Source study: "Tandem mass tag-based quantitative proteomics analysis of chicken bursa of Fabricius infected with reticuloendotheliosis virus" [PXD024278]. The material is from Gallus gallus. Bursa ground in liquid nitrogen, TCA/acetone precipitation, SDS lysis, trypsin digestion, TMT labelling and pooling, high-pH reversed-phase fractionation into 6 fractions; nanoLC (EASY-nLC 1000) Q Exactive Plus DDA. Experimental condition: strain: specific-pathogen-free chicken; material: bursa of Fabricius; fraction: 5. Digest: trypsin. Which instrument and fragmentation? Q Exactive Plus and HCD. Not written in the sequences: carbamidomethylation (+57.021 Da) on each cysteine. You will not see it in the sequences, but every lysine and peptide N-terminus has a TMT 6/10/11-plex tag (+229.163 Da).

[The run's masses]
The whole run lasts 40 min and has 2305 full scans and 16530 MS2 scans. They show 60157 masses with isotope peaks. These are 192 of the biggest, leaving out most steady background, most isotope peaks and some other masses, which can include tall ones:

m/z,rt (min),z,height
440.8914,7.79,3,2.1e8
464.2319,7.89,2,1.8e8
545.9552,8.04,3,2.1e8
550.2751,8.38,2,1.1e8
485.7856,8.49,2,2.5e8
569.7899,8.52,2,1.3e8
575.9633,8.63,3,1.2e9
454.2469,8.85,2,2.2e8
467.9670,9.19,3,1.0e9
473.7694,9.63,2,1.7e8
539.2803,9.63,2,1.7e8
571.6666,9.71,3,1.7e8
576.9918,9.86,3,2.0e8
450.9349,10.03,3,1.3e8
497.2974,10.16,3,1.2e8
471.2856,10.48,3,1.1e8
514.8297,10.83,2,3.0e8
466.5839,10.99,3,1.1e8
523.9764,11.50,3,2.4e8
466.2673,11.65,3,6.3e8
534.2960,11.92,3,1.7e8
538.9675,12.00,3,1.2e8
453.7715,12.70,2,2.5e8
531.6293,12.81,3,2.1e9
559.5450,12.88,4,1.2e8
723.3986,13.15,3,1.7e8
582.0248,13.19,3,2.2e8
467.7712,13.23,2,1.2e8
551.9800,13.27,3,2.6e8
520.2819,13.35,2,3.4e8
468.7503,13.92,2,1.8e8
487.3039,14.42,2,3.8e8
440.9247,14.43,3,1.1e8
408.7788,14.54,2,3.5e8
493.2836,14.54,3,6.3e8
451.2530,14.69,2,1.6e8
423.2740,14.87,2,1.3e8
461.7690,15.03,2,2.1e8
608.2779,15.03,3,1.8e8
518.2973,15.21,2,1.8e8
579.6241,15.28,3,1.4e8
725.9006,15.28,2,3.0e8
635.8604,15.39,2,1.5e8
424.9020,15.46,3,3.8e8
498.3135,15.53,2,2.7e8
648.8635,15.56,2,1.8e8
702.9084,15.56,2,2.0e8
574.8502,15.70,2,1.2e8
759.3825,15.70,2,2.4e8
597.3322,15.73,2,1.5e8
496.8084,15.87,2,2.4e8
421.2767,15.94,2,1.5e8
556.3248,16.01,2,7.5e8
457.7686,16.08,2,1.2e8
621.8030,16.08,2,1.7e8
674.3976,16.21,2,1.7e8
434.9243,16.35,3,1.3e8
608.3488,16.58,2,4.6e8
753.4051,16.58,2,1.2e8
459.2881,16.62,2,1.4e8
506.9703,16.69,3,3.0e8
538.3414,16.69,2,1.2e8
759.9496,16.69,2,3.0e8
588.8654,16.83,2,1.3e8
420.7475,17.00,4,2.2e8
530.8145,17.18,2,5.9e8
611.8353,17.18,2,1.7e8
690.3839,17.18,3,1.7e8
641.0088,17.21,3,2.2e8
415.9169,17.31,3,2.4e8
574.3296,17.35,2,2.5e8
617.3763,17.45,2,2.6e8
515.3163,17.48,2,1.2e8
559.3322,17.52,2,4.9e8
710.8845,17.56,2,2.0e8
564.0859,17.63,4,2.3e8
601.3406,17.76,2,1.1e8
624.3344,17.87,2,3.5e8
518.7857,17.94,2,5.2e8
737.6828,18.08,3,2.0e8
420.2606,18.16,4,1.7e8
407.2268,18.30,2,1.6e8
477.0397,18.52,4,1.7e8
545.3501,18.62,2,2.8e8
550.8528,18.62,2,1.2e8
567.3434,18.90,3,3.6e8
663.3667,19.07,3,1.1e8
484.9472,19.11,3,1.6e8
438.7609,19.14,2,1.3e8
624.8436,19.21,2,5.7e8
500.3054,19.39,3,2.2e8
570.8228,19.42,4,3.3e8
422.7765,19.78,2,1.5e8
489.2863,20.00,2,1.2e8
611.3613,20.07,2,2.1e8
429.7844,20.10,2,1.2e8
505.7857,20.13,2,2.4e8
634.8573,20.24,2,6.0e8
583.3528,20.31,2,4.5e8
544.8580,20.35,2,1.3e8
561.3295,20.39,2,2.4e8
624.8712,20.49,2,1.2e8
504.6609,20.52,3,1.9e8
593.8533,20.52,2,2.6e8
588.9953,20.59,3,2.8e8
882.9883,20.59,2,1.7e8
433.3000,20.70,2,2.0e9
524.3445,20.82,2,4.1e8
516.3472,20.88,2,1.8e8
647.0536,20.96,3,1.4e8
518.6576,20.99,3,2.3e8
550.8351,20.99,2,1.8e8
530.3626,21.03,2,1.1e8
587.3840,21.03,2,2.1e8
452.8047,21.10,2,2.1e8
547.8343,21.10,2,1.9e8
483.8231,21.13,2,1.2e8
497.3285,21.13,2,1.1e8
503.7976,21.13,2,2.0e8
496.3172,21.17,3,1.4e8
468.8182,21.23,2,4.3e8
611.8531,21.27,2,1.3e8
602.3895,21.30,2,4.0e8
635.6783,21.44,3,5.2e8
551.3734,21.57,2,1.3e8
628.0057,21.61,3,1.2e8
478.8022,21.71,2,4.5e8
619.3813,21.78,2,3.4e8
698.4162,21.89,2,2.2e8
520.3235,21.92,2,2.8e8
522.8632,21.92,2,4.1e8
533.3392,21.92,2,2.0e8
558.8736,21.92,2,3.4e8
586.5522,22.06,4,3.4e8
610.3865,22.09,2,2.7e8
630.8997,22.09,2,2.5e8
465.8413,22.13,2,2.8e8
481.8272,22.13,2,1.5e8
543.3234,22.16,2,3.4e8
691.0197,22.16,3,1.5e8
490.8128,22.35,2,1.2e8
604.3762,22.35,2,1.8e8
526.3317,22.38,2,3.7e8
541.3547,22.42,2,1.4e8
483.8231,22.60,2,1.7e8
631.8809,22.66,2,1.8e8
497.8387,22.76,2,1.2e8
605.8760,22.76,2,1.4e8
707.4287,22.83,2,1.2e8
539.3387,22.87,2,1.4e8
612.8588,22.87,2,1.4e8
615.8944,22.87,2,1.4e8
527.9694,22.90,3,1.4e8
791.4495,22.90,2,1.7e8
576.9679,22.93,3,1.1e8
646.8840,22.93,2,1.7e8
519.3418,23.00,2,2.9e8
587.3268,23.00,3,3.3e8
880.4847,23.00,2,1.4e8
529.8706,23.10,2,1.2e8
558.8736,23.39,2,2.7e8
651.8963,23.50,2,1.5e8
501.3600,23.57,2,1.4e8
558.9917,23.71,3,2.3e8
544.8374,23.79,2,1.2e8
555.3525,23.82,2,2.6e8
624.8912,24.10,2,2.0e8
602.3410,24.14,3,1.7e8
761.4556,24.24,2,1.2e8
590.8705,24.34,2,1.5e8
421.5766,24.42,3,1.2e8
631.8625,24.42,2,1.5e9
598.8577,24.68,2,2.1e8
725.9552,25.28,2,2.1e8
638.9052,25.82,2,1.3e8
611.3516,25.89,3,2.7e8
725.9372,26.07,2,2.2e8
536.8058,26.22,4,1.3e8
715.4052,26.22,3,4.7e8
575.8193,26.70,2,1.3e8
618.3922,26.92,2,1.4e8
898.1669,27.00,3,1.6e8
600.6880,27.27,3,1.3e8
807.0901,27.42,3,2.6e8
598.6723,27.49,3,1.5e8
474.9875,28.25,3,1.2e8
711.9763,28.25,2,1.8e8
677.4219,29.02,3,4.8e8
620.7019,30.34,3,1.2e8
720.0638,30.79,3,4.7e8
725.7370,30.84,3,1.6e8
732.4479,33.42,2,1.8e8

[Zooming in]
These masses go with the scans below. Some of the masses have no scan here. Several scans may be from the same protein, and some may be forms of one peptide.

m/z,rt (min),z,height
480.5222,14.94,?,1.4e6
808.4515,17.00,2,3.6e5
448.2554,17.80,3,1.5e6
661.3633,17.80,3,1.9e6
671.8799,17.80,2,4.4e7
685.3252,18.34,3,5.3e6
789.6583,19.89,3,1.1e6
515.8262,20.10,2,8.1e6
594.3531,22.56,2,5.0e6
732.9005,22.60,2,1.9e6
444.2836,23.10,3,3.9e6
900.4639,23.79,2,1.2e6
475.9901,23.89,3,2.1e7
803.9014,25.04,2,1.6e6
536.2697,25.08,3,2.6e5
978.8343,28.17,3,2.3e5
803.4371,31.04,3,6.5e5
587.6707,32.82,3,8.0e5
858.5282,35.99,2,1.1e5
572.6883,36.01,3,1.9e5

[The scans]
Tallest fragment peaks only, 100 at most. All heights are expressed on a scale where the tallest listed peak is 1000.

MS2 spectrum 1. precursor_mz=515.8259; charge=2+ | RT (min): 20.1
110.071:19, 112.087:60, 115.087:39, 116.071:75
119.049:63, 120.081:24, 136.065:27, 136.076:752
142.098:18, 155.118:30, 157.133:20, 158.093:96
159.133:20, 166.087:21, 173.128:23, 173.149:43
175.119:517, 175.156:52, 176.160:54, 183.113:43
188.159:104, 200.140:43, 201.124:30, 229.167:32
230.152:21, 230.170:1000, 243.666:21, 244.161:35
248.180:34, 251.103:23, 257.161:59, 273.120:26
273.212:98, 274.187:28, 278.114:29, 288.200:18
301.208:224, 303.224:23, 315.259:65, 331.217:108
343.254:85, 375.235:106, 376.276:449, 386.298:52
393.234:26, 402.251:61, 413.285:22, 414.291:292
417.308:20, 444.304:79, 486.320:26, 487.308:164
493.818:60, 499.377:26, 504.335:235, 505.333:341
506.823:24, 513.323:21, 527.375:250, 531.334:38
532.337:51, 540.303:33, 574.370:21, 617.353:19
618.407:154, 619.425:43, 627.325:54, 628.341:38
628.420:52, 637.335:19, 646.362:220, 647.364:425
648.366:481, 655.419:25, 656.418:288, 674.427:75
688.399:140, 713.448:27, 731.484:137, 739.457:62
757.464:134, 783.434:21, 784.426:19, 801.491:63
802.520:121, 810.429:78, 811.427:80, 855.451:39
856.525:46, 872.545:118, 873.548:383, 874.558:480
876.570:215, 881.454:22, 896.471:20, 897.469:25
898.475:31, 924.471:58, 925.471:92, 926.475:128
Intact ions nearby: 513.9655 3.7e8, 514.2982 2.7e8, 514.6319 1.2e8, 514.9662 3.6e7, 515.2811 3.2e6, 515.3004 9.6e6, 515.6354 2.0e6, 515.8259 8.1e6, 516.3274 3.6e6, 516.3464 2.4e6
Leading candidate: IALETVR (high, 95%)
Explained peaks: 112.087 -> immonium R-NH3 | 158.093 -> y1-NH3 | 175.119 -> y1 | 230.170 -> tag ion | 257.161 -> y2-NH3 | 274.187 -> y2 | 315.259 -> a1 | 343.254 -> b1 | 375.235 -> y3 | 386.298 -> a2 | 414.291 -> b2 | 499.377 -> a3 | 506.823 -> prec-H2O^2 | 527.375 -> b3 | 628.420 -> a4 | 656.418 -> b4 | 688.399 -> y6 | 739.457 -> b5-H2O | 757.464 -> b5

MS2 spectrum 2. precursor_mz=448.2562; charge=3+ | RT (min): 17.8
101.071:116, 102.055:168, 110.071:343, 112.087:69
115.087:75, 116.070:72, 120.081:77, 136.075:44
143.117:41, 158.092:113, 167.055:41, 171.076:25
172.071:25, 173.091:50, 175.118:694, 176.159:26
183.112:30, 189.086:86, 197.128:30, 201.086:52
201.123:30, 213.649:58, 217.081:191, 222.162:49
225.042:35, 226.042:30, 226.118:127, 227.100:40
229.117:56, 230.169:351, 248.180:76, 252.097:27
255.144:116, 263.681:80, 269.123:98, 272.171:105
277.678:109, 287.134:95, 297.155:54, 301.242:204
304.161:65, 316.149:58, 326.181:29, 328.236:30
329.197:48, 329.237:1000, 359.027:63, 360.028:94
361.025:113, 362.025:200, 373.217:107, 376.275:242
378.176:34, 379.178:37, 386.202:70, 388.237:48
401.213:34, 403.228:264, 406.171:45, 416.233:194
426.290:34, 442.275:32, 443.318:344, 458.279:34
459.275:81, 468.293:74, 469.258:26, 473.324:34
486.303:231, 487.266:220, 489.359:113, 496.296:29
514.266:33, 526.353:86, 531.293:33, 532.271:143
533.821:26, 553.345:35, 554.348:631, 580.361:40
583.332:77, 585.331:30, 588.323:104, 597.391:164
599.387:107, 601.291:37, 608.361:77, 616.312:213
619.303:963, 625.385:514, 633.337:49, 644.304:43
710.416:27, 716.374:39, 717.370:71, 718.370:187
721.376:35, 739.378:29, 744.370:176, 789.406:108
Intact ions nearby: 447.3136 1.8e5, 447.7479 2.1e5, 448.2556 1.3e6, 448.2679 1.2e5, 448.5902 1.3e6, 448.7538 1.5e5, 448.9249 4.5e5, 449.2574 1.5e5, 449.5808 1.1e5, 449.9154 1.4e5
Leading candidate: VPQAVSEVER (very high, 99%)
Explained peaks: 101.071 -> immonium Q | 102.055 -> immonium E | 112.087 -> immonium R-NH3 | 158.092 -> y1-NH3 | 175.118 -> y1 | 189.086 -> int(SE-CO) | 201.123 -> int(EV-CO) | 217.081 -> int(SE) | 226.118 -> int(PQ) | 229.117 -> int(EV) | 230.169 -> tag ion | 287.134 -> y2-NH3 | 297.155 -> int(PQA) | 301.242 -> a1 | 304.161 -> y2 | 316.149 -> int(VSE) | 329.237 -> b1 | 386.202 -> y3-NH3 | 403.228 -> y3 | 426.290 -> b2 | 526.353 -> a3 | 532.271 -> y4 | 554.348 -> b3 | 597.391 -> a4 | 601.291 -> y5-H2O | 608.361 -> b4-NH3 | 619.303 -> y5 | 625.385 -> b4 | 718.370 -> y6 | 789.406 -> y7

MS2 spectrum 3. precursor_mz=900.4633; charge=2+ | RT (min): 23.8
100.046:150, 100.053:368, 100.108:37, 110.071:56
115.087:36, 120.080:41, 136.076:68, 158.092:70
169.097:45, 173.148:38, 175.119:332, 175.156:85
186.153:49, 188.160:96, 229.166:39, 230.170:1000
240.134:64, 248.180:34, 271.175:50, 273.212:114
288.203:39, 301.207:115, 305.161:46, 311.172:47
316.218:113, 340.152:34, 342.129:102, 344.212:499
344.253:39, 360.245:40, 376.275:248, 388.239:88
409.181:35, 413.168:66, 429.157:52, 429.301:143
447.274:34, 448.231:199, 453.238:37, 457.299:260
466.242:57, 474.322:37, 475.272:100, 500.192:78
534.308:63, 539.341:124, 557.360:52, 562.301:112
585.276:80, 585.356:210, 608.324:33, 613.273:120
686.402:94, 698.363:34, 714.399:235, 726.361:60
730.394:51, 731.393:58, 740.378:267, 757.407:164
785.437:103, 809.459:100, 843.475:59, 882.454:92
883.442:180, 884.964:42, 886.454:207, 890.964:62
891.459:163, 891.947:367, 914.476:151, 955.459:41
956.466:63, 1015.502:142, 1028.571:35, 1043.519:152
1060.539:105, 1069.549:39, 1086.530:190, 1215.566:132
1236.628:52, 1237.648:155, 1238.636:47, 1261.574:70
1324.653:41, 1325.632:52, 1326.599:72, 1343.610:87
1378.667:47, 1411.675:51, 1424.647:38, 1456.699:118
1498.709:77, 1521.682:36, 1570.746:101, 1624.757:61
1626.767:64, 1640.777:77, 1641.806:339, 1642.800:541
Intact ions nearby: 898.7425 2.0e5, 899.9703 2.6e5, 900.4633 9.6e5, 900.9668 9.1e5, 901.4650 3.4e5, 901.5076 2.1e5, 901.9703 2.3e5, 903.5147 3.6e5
Leading candidate: QVQEAGEEGRGPASR (low, 60%)
Explained peaks: 158.092 -> y1-NH3 | 175.119 -> y1 | 230.170 -> tag ion | 429.301 -> a2 | 457.299 -> b2 | 557.360 -> a3 | 585.356 -> b3 | 686.402 -> a4 | 714.399 -> b4 | 785.437 -> b5 | 891.459 -> prec-H2O^2 | 891.947 -> prec-NH3^2 | 1015.502 -> y10 | 1086.530 -> y11 | 1215.566 -> y12 | 1325.632 -> y13-H2O | 1326.599 -> y13-NH3

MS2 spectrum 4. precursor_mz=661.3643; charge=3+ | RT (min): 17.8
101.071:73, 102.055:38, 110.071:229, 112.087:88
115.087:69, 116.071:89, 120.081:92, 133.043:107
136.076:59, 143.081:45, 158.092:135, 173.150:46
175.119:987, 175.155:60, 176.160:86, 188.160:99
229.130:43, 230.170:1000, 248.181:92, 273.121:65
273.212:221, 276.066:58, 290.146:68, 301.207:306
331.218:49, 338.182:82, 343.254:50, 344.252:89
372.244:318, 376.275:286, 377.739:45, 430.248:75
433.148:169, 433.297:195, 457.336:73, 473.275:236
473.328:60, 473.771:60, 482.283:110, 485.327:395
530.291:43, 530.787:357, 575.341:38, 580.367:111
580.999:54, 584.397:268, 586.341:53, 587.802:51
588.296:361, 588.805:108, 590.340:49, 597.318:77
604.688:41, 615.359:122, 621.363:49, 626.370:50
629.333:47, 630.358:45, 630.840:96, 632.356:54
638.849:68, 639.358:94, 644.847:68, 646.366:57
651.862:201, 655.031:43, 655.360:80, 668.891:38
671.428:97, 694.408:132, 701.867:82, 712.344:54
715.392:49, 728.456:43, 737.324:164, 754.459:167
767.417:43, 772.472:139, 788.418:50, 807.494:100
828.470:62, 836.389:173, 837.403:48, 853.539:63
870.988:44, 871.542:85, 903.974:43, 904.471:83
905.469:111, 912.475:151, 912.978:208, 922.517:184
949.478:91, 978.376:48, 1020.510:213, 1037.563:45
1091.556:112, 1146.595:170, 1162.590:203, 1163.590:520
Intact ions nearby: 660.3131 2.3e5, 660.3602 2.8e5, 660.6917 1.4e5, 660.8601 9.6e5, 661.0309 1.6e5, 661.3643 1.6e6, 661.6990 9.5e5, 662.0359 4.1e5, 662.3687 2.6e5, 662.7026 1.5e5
Leading candidate: EKNDN(deam)DINFGK (high, 90%); or EKN(deam)DNDINFGK (very low, 5%)
Explained peaks for the leading candidate: 102.055 -> immonium E | 120.081 -> immonium F | 230.170 -> tag ion | 331.218 -> a1 | 376.275 -> y1 | 433.297 -> y2 | 473.275 -> b4^2 | 530.787 -> b5^2 | 580.367 -> y3 | 588.296 -> b6^2 | 644.847 -> b7^2 | 655.360 -> prec-H2O^3 | 694.408 -> y4 | 701.867 -> b8^2 | 807.494 -> y5 | 922.517 -> y6 | 1020.510 -> y7-NH3 | 1037.563 -> y7

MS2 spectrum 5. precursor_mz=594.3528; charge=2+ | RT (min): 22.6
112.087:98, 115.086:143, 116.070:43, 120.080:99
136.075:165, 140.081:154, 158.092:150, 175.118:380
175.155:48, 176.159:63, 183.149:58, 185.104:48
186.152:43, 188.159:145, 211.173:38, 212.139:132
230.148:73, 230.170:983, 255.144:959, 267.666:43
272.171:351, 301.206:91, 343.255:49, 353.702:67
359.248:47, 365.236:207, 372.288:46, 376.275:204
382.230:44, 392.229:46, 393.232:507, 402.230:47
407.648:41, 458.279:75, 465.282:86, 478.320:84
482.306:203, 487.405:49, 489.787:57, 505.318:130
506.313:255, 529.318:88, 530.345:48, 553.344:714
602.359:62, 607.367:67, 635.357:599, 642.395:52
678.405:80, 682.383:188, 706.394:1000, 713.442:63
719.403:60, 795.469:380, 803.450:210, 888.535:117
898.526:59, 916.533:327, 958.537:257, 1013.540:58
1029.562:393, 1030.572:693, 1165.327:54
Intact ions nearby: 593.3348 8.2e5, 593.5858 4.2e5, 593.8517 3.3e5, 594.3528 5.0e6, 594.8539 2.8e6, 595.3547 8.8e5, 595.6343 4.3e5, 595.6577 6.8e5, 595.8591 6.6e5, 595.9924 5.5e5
Leading candidate: YIEAPLPR (very high, 99%)
Explained peaks: 112.087 -> immonium R-NH3 | 136.075 -> immonium Y | 158.092 -> y1-NH3 | 175.118 -> y1 | 230.170 -> tag ion | 255.144 -> y2-NH3 | 272.171 -> y2 | 365.236 -> a1 | 393.232 -> b1 | 465.282 -> y4-NH3 | 478.320 -> a2 | 482.306 -> y4 | 506.313 -> b2 | 553.344 -> y5 | 607.367 -> a3 | 635.357 -> b3 | 682.383 -> y6 | 706.394 -> b4 | 795.469 -> y7 | 803.450 -> b5 | 888.535 -> a6 | 898.526 -> b6-H2O | 916.533 -> b6

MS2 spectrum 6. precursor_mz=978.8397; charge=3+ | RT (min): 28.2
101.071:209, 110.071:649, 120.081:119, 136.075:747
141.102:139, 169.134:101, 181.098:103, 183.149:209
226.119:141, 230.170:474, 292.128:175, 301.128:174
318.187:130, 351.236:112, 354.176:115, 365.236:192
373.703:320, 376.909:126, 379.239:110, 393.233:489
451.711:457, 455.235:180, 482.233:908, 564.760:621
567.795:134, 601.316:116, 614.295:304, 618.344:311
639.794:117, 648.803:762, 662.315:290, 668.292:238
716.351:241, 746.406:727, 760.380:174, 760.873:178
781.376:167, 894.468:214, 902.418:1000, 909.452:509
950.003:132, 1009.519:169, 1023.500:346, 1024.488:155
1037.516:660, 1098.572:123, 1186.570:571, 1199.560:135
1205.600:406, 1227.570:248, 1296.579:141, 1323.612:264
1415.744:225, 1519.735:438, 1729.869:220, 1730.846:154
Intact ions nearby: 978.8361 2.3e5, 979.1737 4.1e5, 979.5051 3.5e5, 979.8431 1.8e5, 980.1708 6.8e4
Leading candidate: YPQQYQPAPLPVHYELLADGYSR (very high, 99%)
Explained peaks: 101.071 -> immonium Q | 110.071 -> immonium H | 136.075 -> immonium Y | 226.119 -> int(PQ) | 230.170 -> tag ion | 292.128 -> int(QY) | 301.128 -> int(HY) | 354.176 -> int(PQQ) | 365.236 -> a1 | 393.233 -> b1 | 482.233 -> y4 | 601.316 -> b3-NH3 | 618.344 -> b3 | 662.315 -> y11^2 | 668.292 -> y6 | 746.406 -> b4 | 760.380 -> y13^2 | 781.376 -> y7 | 894.468 -> y8 | 909.452 -> b5 | 1009.519 -> a6 | 1023.500 -> y9 | 1037.516 -> b6 | 1186.570 -> y10 | 1205.600 -> b8 | 1323.612 -> y11 | 1415.744 -> b10 | 1519.735 -> y13 | 1729.869 -> y15

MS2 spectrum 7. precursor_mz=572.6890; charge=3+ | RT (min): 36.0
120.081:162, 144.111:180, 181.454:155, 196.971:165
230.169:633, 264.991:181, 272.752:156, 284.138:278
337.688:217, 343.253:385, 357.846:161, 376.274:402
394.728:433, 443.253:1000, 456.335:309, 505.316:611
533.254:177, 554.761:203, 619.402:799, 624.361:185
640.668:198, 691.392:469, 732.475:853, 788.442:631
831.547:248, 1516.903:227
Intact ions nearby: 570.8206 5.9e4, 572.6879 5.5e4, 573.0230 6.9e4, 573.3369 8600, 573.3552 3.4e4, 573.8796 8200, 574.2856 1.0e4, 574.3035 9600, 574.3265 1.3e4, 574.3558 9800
Leading candidate: ILYLVPPWEK (very high, 99%)
Explained peaks: 230.169 -> tag ion | 284.138 -> int(PW) | 337.688 -> y3-NH3^2 | 343.253 -> b1 | 376.274 -> y1 | 394.728 -> y4^2 | 443.253 -> y5^2 | 456.335 -> b2 | 505.316 -> y2 | 619.402 -> b3 | 691.392 -> y3 | 732.475 -> b4 | 788.442 -> y4 | 831.547 -> b5

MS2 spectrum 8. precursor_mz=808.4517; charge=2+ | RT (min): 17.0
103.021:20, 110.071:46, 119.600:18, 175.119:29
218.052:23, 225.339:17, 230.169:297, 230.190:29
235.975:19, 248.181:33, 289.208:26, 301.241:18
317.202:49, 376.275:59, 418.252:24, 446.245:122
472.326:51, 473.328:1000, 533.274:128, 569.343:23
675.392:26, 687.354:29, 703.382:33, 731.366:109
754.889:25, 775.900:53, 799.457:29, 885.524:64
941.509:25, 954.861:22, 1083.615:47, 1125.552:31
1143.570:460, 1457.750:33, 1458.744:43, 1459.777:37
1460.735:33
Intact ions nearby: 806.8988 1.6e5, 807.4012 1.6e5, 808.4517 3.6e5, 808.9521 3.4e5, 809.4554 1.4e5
Leading candidate: SESPTPLSDPK (very high, 99%)
Explained peaks: 230.169 -> tag ion | 289.208 -> a1 | 317.202 -> b1 | 376.275 -> y1 | 418.252 -> a2 | 446.245 -> b2 | 473.328 -> y2 | 533.274 -> b3 | 675.392 -> y4 | 703.382 -> a5 | 731.366 -> b5 | 799.457 -> prec-H2O^2 | 885.524 -> y6 | 941.509 -> b7 | 1083.615 -> y8 | 1125.552 -> b9-H2O | 1143.570 -> b9

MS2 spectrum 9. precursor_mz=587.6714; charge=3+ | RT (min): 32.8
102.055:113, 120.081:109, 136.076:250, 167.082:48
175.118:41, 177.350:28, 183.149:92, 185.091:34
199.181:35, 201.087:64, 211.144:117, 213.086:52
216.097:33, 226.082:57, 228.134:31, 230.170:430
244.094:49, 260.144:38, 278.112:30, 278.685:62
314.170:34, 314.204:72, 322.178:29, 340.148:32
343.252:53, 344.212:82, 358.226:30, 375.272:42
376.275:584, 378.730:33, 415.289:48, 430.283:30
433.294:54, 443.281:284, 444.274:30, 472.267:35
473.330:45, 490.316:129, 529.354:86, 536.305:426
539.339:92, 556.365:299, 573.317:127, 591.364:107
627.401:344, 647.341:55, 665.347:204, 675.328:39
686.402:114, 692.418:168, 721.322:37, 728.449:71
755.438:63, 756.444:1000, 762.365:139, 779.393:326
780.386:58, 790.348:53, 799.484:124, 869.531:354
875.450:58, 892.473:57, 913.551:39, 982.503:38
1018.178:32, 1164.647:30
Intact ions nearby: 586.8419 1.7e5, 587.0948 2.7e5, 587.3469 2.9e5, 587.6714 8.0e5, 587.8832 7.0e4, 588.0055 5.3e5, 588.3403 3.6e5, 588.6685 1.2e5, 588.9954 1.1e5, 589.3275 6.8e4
Leading candidate: NVLAELLNECK (very high, 99%)
Explained peaks: 102.055 -> immonium E | 201.087 -> int(AE) | 216.097 -> int(NE-CO) | 226.082 -> int(NE-H2O) | 228.134 -> int(LN) | 230.170 -> tag ion | 244.094 -> int(NE) | 260.144 -> y2-NH3^2 | 314.170 -> int(LAE) | 344.212 -> b1 | 376.275 -> y1 | 415.289 -> a2 | 443.281 -> b2 | 536.305 -> y2 | 539.339 -> b3-NH3 | 556.365 -> b3 | 627.401 -> b4 | 647.341 -> y3-H2O | 665.347 -> y3 | 728.449 -> a5 | 756.444 -> b5 | 762.365 -> y4-NH3 | 779.393 -> y4 | 869.531 -> b6 | 875.450 -> y5-NH3 | 892.473 -> y5

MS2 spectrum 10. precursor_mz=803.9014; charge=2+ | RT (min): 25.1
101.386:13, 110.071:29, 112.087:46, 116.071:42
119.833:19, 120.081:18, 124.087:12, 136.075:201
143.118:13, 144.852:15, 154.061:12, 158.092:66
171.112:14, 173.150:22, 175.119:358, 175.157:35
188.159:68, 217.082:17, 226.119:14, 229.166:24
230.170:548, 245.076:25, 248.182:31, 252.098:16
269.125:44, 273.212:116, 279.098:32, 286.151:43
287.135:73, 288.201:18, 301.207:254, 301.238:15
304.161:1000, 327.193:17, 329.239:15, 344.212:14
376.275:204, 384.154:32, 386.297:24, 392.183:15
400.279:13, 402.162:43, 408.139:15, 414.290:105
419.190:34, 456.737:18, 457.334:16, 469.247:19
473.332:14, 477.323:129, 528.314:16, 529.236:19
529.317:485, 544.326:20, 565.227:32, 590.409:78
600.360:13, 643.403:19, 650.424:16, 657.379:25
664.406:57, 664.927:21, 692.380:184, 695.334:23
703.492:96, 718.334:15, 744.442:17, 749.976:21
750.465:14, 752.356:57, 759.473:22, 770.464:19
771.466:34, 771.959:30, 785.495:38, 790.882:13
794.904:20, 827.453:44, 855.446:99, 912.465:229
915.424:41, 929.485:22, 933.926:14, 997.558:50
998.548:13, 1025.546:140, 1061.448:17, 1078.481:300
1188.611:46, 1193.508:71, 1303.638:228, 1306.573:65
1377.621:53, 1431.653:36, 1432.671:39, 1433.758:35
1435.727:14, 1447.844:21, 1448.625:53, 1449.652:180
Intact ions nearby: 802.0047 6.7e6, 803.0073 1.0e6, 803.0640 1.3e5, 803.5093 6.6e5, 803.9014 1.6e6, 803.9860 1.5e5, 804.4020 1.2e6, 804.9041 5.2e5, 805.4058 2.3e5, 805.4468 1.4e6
Leading candidate: ALDYYGLYDER (very high, 99%)
Explained peaks: 112.087 -> immonium R-NH3 | 136.075 -> immonium Y | 143.118 -> int(GL-CO) | 158.092 -> y1-NH3 | 171.112 -> int(GL) | 175.119 -> y1 | 217.082 -> int(DE-CO) | 230.170 -> tag ion | 245.076 -> int(DE) | 273.212 -> a1 | 279.098 -> int(DY) | 286.151 -> y2-H2O | 287.135 -> y2-NH3 | 301.207 -> b1 | 304.161 -> y2 | 384.154 -> int(YYG) | 386.297 -> a2 | 392.183 -> int(LDY) | 402.162 -> y3-NH3 | 408.139 -> int(YDE) | 414.290 -> b2 | 419.190 -> y3 | 529.317 -> b3 | 565.227 -> y4-NH3 | 692.380 -> b4 | 695.334 -> y5 | 752.356 -> y6 | 827.453 -> a5 | 855.446 -> b5 | 912.465 -> b6 | 915.424 -> y7 | 997.558 -> a7 | 1025.546 -> b7 | 1061.448 -> y8-NH3 | 1078.481 -> y8 | 1188.611 -> b8 | 1193.508 -> y9 | 1303.638 -> b9 | 1432.671 -> b10

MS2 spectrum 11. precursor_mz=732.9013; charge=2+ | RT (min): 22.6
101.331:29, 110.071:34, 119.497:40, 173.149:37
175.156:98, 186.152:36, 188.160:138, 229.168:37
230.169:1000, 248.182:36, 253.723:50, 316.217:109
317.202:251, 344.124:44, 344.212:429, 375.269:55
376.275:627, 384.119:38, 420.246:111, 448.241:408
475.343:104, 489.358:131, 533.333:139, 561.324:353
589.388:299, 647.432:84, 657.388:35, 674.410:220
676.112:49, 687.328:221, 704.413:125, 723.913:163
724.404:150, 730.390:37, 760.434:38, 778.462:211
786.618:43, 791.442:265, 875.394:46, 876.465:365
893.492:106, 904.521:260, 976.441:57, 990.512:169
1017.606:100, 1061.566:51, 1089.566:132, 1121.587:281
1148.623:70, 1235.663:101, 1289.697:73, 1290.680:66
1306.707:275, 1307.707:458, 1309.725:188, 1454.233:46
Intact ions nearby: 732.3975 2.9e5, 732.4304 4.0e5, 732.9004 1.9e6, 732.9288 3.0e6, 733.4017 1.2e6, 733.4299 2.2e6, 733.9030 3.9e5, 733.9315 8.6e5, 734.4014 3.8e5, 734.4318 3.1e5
Leading candidate: NPMDMGTIK (very high, 99%)
Explained peaks: 230.169 -> tag ion | 316.217 -> a1 | 344.124 -> int(PMD) | 344.212 -> b1 | 376.275 -> y1 | 489.358 -> y2 | 647.432 -> y4 | 687.328 -> b4 | 778.462 -> y5 | 875.394 -> b6 | 876.465 -> y6-NH3 | 893.492 -> y6 | 976.441 -> b7 | 1121.587 -> y8
Further peaks fit a co-eluting peptide: SMILSDNVK (2+, m/z 732.93): 448.241 -> b2 | 475.343 -> y2 | 561.324 -> b3 | 589.388 -> y3 | 674.410 -> b4 | 704.413 -> y4 | 791.442 -> y5 | 990.512 -> b7 | 1017.606 -> y7

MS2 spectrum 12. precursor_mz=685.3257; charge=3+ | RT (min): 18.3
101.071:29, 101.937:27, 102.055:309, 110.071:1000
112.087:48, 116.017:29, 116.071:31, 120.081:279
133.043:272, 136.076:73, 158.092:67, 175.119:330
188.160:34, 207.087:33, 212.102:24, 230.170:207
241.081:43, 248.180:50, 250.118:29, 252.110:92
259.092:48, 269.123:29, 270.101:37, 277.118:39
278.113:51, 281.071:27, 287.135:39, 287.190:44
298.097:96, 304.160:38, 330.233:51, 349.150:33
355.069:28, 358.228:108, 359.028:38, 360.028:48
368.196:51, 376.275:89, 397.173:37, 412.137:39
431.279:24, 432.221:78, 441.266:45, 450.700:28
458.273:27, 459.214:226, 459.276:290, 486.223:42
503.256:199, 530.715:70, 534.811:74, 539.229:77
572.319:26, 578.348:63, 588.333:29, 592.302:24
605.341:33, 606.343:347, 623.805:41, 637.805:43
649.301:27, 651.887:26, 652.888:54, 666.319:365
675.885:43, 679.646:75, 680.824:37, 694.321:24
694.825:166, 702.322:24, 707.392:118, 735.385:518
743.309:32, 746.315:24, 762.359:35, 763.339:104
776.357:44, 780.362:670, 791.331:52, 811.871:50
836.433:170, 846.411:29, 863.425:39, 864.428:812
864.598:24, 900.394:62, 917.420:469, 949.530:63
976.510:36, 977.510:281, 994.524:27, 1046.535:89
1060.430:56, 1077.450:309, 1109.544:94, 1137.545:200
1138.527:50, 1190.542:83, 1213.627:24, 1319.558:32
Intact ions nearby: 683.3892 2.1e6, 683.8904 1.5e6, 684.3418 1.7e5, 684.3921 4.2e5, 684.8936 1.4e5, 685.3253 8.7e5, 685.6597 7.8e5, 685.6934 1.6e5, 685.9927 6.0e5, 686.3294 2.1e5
Leading candidate: GATFEELCHNYAQER (very high, 99%)
Explained peaks: 101.071 -> immonium Q | 102.055 -> immonium E | 110.071 -> immonium H | 112.087 -> immonium R-NH3 | 120.081 -> immonium F | 133.043 -> immonium C(cam) | 136.076 -> immonium Y | 158.092 -> y1-NH3 | 175.119 -> y1 | 230.170 -> tag ion | 241.081 -> int(EE-H2O) | 250.118 -> int(NY-CO) | 252.110 -> int(HN) | 259.092 -> int(EE) | 270.101 -> int(CH-CO) | 277.118 -> int(FE) | 278.113 -> int(NY) | 287.135 -> y2-NH3 | 287.190 -> b1 | 298.097 -> int(CH) | 304.160 -> y2 | 330.233 -> a2 | 349.150 -> int(NYA) | 358.228 -> b2 | 412.137 -> int(CHN) | 431.279 -> a3 | 432.221 -> y3 | 441.266 -> b3-H2O | 450.700 -> y7-NH3^2 | 459.214 -> y7^2 | 459.276 -> b3 | 503.256 -> y4 | 530.715 -> y8-NH3^2 | 539.229 -> y8^2 | 578.348 -> a4 | 588.333 -> b4-H2O | 606.343 -> b4 | 637.805 -> b9^2 | 666.319 -> y5 | 679.646 -> prec-NH3^3 | 694.825 -> b10^2 | 707.392 -> a5 | 735.385 -> b5 | 763.339 -> y6-NH3 | 776.357 -> b11^2 | 780.362 -> y6 | 811.871 -> b12^2 | 836.433 -> a6 | 846.411 -> b6-H2O | 864.428 -> b6 | 900.394 -> y7-NH3 | 917.420 -> y7 | 977.510 -> b7 | 1060.430 -> y8-NH3 | 1077.450 -> y8 | 1109.544 -> a8 | 1137.545 -> b8 | 1190.542 -> y9

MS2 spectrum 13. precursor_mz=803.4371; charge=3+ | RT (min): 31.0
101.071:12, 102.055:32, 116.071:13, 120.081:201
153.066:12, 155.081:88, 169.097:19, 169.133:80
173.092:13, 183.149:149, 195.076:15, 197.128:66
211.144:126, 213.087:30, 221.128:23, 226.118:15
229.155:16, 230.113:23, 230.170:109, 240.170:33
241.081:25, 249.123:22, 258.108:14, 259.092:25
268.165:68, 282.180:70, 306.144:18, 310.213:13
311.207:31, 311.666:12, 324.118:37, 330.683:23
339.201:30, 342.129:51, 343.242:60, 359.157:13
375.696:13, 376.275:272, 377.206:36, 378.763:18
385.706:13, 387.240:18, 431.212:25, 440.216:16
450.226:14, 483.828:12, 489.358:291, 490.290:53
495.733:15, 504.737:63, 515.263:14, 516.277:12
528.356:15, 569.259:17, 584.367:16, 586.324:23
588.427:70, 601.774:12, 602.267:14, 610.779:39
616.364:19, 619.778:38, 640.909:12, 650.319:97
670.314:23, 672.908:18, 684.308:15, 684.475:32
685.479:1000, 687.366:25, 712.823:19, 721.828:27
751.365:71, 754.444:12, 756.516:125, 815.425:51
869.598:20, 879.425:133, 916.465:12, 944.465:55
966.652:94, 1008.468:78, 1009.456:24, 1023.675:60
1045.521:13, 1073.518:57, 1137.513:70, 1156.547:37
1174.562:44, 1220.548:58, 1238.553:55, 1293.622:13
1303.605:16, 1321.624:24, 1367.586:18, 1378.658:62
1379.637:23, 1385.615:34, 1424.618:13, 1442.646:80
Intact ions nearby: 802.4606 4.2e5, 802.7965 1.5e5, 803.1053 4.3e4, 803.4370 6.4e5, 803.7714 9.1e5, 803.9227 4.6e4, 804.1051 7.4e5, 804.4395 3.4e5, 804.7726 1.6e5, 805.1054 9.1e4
Leading candidate: M(ox)LCTQEETFGPLAPVIK (very high, 99%)
Explained peaks: 101.071 -> immonium Q | 102.055 -> immonium E | 120.081 -> immonium F | 155.081 -> int(GP) | 169.097 -> int(AP) | 169.133 -> int(PV-CO) | 183.149 -> int(PL-CO) | 197.128 -> int(PV) | 211.144 -> int(PL) | 221.128 -> int(TF-CO) | 230.113 -> int(TQ) | 230.170 -> tag ion | 241.081 -> int(EE-H2O) | 249.123 -> int(TF) | 258.108 -> int(QE) | 259.092 -> int(EE) | 268.165 -> int(GPL) | 282.180 -> int(PLA) | 306.144 -> int(TFG) | 310.213 -> int(PVI) | 339.201 -> int(GPLA) | 343.242 -> y4^2 | 359.157 -> int(TQE) | 376.275 -> y1 | 377.206 -> b1 | 378.763 -> y5^2 | 483.828 -> y7^2 | 489.358 -> y2 | 490.290 -> b2 | 586.324 -> b3-CH4SO | 588.427 -> y3 | 650.319 -> b3 | 685.479 -> y4 | 687.366 -> b4-CH4SO | 751.365 -> b4 | 756.516 -> y5 | 815.425 -> b5-CH4SO | 869.598 -> y6 | 879.425 -> b5 | 944.465 -> b6-CH4SO | 966.652 -> y7 | 1008.468 -> b6 | 1023.675 -> y8 | 1073.518 -> b7-CH4SO | 1137.513 -> b7 | 1174.562 -> b8-CH4SO | 1220.548 -> b8-H2O | 1238.553 -> b8 | 1321.624 -> b9-CH4SO | 1385.615 -> b9 | 1442.646 -> b10

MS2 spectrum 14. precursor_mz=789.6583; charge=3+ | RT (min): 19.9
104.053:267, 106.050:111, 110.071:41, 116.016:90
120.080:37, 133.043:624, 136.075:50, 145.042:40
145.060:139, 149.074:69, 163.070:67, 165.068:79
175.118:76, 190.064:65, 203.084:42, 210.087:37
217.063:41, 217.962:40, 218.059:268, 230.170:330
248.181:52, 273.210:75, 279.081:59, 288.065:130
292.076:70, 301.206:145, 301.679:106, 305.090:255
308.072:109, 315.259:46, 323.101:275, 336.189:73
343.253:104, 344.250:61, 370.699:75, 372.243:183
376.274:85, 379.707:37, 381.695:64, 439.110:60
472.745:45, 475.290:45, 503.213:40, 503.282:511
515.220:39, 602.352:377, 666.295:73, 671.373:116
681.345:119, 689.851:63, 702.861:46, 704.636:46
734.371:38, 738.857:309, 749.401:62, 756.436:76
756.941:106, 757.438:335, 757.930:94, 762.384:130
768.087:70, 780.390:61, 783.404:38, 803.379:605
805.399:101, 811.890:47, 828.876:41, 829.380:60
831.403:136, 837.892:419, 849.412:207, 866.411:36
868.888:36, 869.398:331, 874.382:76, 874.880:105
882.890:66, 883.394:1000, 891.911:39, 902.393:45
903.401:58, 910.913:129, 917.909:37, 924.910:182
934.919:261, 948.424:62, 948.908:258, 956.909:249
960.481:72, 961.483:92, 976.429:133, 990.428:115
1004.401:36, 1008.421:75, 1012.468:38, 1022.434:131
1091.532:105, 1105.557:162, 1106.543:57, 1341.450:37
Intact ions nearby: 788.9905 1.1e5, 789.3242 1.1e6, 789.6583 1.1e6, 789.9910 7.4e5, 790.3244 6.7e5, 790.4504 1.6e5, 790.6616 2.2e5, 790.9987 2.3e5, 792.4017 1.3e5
Leading candidate: AAMVCSLENRDECM(ox)MCGS with an M+1 precursor (moderate, 65%); or AAMVCSLENRDECMM(ox)CGS with an M+1 precursor (very low, 30%)
Explained peaks for the leading candidate: 104.053 -> immonium M | 106.050 -> y1 | 133.043 -> immonium C(cam) | 145.060 -> y2-H2O | 163.070 -> y2 | 190.064 -> int(CG-CO) | 203.084 -> int(AM) | 218.059 -> int(CG) | 230.170 -> tag ion | 273.210 -> a1 | 279.081 -> int(M(ox)M) | 292.076 -> int(MC) | 301.206 -> b1 | 305.090 -> y3-H2O | 308.072 -> int(CM(ox)) | 323.101 -> y3 | 344.250 -> a2 | 372.243 -> b2 | 439.110 -> int(CM(ox)M) | 475.290 -> a3 | 503.282 -> b3 | 515.220 -> int(ENRD) | 602.352 -> b4 | 681.345 -> b10^2 | 738.857 -> b11^2 | 762.384 -> b5 | 803.379 -> b12^2 | 831.403 -> b6-H2O | 849.412 -> b6 | 874.382 -> b13-H2O^2 | 874.880 -> b13-NH3^2 | 883.394 -> b13^2 | 956.909 -> b14^2 | 1022.434 -> b15^2 | 1091.532 -> b8

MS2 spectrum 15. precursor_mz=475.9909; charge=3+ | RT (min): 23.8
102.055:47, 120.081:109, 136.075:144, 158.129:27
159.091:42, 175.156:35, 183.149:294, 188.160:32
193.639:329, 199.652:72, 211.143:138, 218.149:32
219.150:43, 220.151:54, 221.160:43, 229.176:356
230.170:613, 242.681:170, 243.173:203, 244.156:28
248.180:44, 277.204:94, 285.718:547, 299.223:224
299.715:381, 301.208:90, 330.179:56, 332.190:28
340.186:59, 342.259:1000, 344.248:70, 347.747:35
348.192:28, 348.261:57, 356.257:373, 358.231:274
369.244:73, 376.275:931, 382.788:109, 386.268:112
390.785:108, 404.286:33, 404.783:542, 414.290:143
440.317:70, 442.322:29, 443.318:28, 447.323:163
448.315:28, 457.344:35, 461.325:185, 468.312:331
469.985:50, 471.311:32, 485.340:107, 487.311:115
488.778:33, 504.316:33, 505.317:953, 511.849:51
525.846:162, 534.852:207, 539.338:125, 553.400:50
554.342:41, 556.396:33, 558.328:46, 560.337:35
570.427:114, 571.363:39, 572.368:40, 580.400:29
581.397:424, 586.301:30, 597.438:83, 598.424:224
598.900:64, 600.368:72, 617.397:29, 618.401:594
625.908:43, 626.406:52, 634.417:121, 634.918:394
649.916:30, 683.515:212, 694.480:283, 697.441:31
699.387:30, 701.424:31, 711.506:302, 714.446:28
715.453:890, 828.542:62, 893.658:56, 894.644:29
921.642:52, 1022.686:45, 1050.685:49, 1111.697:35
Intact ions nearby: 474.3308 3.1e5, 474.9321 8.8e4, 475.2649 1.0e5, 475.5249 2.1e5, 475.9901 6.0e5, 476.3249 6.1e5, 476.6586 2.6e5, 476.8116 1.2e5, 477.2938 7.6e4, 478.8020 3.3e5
Leading candidate: RVILPLEK (very high, 99%)
Explained peaks: 102.055 -> immonium E | 183.149 -> int(LP-CO) | 193.639 -> b1^2 | 211.143 -> int(LP) | 230.170 -> tag ion | 243.173 -> b2^2 | 244.156 -> y2-H2O^2 | 299.715 -> b3^2 | 340.186 -> int(PLE) | 347.747 -> b4-NH3^2 | 356.257 -> b4^2 | 358.231 -> y4^2 | 376.275 -> y1 | 386.268 -> b1 | 404.783 -> b5^2 | 457.344 -> a2 | 461.325 -> b6^2 | 468.312 -> b2-NH3 | 469.985 -> prec-H2O^3 | 471.311 -> y6^2 | 485.340 -> b2 | 487.311 -> y2-H2O | 505.317 -> y2 | 511.849 -> y7-H2O^2 | 525.846 -> b7^2 | 570.427 -> a3 | 581.397 -> b3-NH3 | 598.424 -> b3 | 618.401 -> y3 | 683.515 -> a4 | 694.480 -> b4-NH3 | 697.441 -> y4-H2O | 711.506 -> b4 | 715.453 -> y4 | 828.542 -> y5 | 921.642 -> b6 | 1022.686 -> y7-H2O | 1050.685 -> b7

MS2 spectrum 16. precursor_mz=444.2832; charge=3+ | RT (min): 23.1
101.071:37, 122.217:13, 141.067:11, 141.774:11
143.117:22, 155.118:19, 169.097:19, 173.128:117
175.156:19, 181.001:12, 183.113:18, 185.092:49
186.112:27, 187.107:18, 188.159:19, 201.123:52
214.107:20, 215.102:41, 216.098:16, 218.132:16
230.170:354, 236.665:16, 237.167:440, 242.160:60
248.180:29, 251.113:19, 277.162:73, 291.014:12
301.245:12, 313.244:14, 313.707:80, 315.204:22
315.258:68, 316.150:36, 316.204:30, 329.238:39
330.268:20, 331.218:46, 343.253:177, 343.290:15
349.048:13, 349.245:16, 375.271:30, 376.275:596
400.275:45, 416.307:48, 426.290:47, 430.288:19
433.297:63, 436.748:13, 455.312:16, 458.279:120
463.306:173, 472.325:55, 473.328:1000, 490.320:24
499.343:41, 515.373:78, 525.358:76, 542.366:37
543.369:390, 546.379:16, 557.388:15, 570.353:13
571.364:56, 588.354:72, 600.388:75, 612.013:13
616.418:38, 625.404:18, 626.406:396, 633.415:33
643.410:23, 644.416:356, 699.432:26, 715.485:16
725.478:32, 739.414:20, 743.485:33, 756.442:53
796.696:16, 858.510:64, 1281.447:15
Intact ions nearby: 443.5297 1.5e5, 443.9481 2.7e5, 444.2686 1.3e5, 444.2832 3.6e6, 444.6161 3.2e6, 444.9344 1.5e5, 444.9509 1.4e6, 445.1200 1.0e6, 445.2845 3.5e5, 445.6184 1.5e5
Leading candidate: LTVTVDPK (very high, 99%)
Explained peaks: 173.128 -> int(TV-CO) | 183.113 -> int(TV-H2O) | 187.107 -> int(VD-CO) | 201.123 -> int(TV) | 215.102 -> int(VD) | 230.170 -> tag ion | 237.167 -> y2^2 | 315.258 -> a1 | 316.150 -> int(TVD) | 343.253 -> b1 | 376.275 -> y1 | 416.307 -> a2 | 426.290 -> b2-H2O | 473.328 -> y2 | 515.373 -> a3 | 525.358 -> b3-H2O | 543.369 -> b3 | 588.354 -> y3 | 616.418 -> a4 | 626.406 -> b4-H2O | 644.416 -> b4 | 715.485 -> a5 | 725.478 -> b5-H2O | 743.485 -> b5 | 858.510 -> b6

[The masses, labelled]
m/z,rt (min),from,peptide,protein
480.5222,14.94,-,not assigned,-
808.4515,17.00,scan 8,SESPTPLSDPK,BRD3
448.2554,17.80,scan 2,VPQAVSEVER,DKC1
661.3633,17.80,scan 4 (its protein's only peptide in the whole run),EKNDN(deam)DINFGK (site uncertain),MRE11 (rests on one peptide)
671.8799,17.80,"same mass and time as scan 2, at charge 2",VPQAVSEVER,DKC1
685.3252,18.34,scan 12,GATFEELCHNYAQER,Myosin motor domain-containing protein (A0A8V1AK17)
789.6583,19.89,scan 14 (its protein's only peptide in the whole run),AAMVCSLENRDECM(ox)MCGS with an M+1 precursor (site uncertain),Ribonucleoside-diphosphate reductase (Q5ZM69) (rests on one peptide)
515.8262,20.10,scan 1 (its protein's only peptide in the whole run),IALETVR,MRE11 (rests on one peptide)
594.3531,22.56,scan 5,YIEAPLPR,OGFOD1
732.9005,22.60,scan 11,NPMDMGTIK,BRD3
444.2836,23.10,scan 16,LTVTVDPK,HDLBP
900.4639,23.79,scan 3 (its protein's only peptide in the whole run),QVQEAGEEGRGPASR (uncertain),"ZBTB17, if the peptide is right (rests on one peptide)"
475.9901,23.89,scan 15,RVILPLEK,DKC1
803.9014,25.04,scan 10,ALDYYGLYDER,RBM15B
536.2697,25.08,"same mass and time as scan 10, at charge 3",ALDYYGLYDER,RBM15B
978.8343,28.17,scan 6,YPQQYQPAPLPVHYELLADGYSR,RBM15B
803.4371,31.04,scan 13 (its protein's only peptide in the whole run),M(ox)LCTQEETFGPLAPVIK,ALDH5A1 (rests on one peptide)
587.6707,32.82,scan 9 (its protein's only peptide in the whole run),NVLAELLNECK,TNFAIP8L3 (rests on one peptide)
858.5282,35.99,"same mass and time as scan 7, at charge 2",ILYLVPPWEK,OGFOD1
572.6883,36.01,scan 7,ILYLVPPWEK,OGFOD1

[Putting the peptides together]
- Scans 1 and 4: 2 peptides of Double-strand break repair protein MRE11 (MRE11, Q9IAM7). These scans cover residues 299-305 and 406-416 of its 700 residues.
- Scans 2 and 15: 2 peptides of H/ACA ribonucleoprotein complex subunit DKC1 (DKC1, Q5ZJH9). These scans cover residues 282-289 and 428-437 of its 516 residues.
- Scans 5 and 7: 2 peptides of Prolyl 3-hydroxylase OGFOD1 (OGFOD1, F1NBM0). These scans cover residues 167-176 and 248-255 of its 537 residues.
- Scans 6 and 10: 2 peptides of Putative RNA-binding protein 15B (RBM15B, A0A8V1A818). These scans cover residues 334-344 and 528-550 of its 915 residues.
- Scans 8 and 11: 2 peptides of Bromodomain containing 3 (BRD3, E1C8U8). These scans cover residues 75-83 and 257-267 of its 722 residues.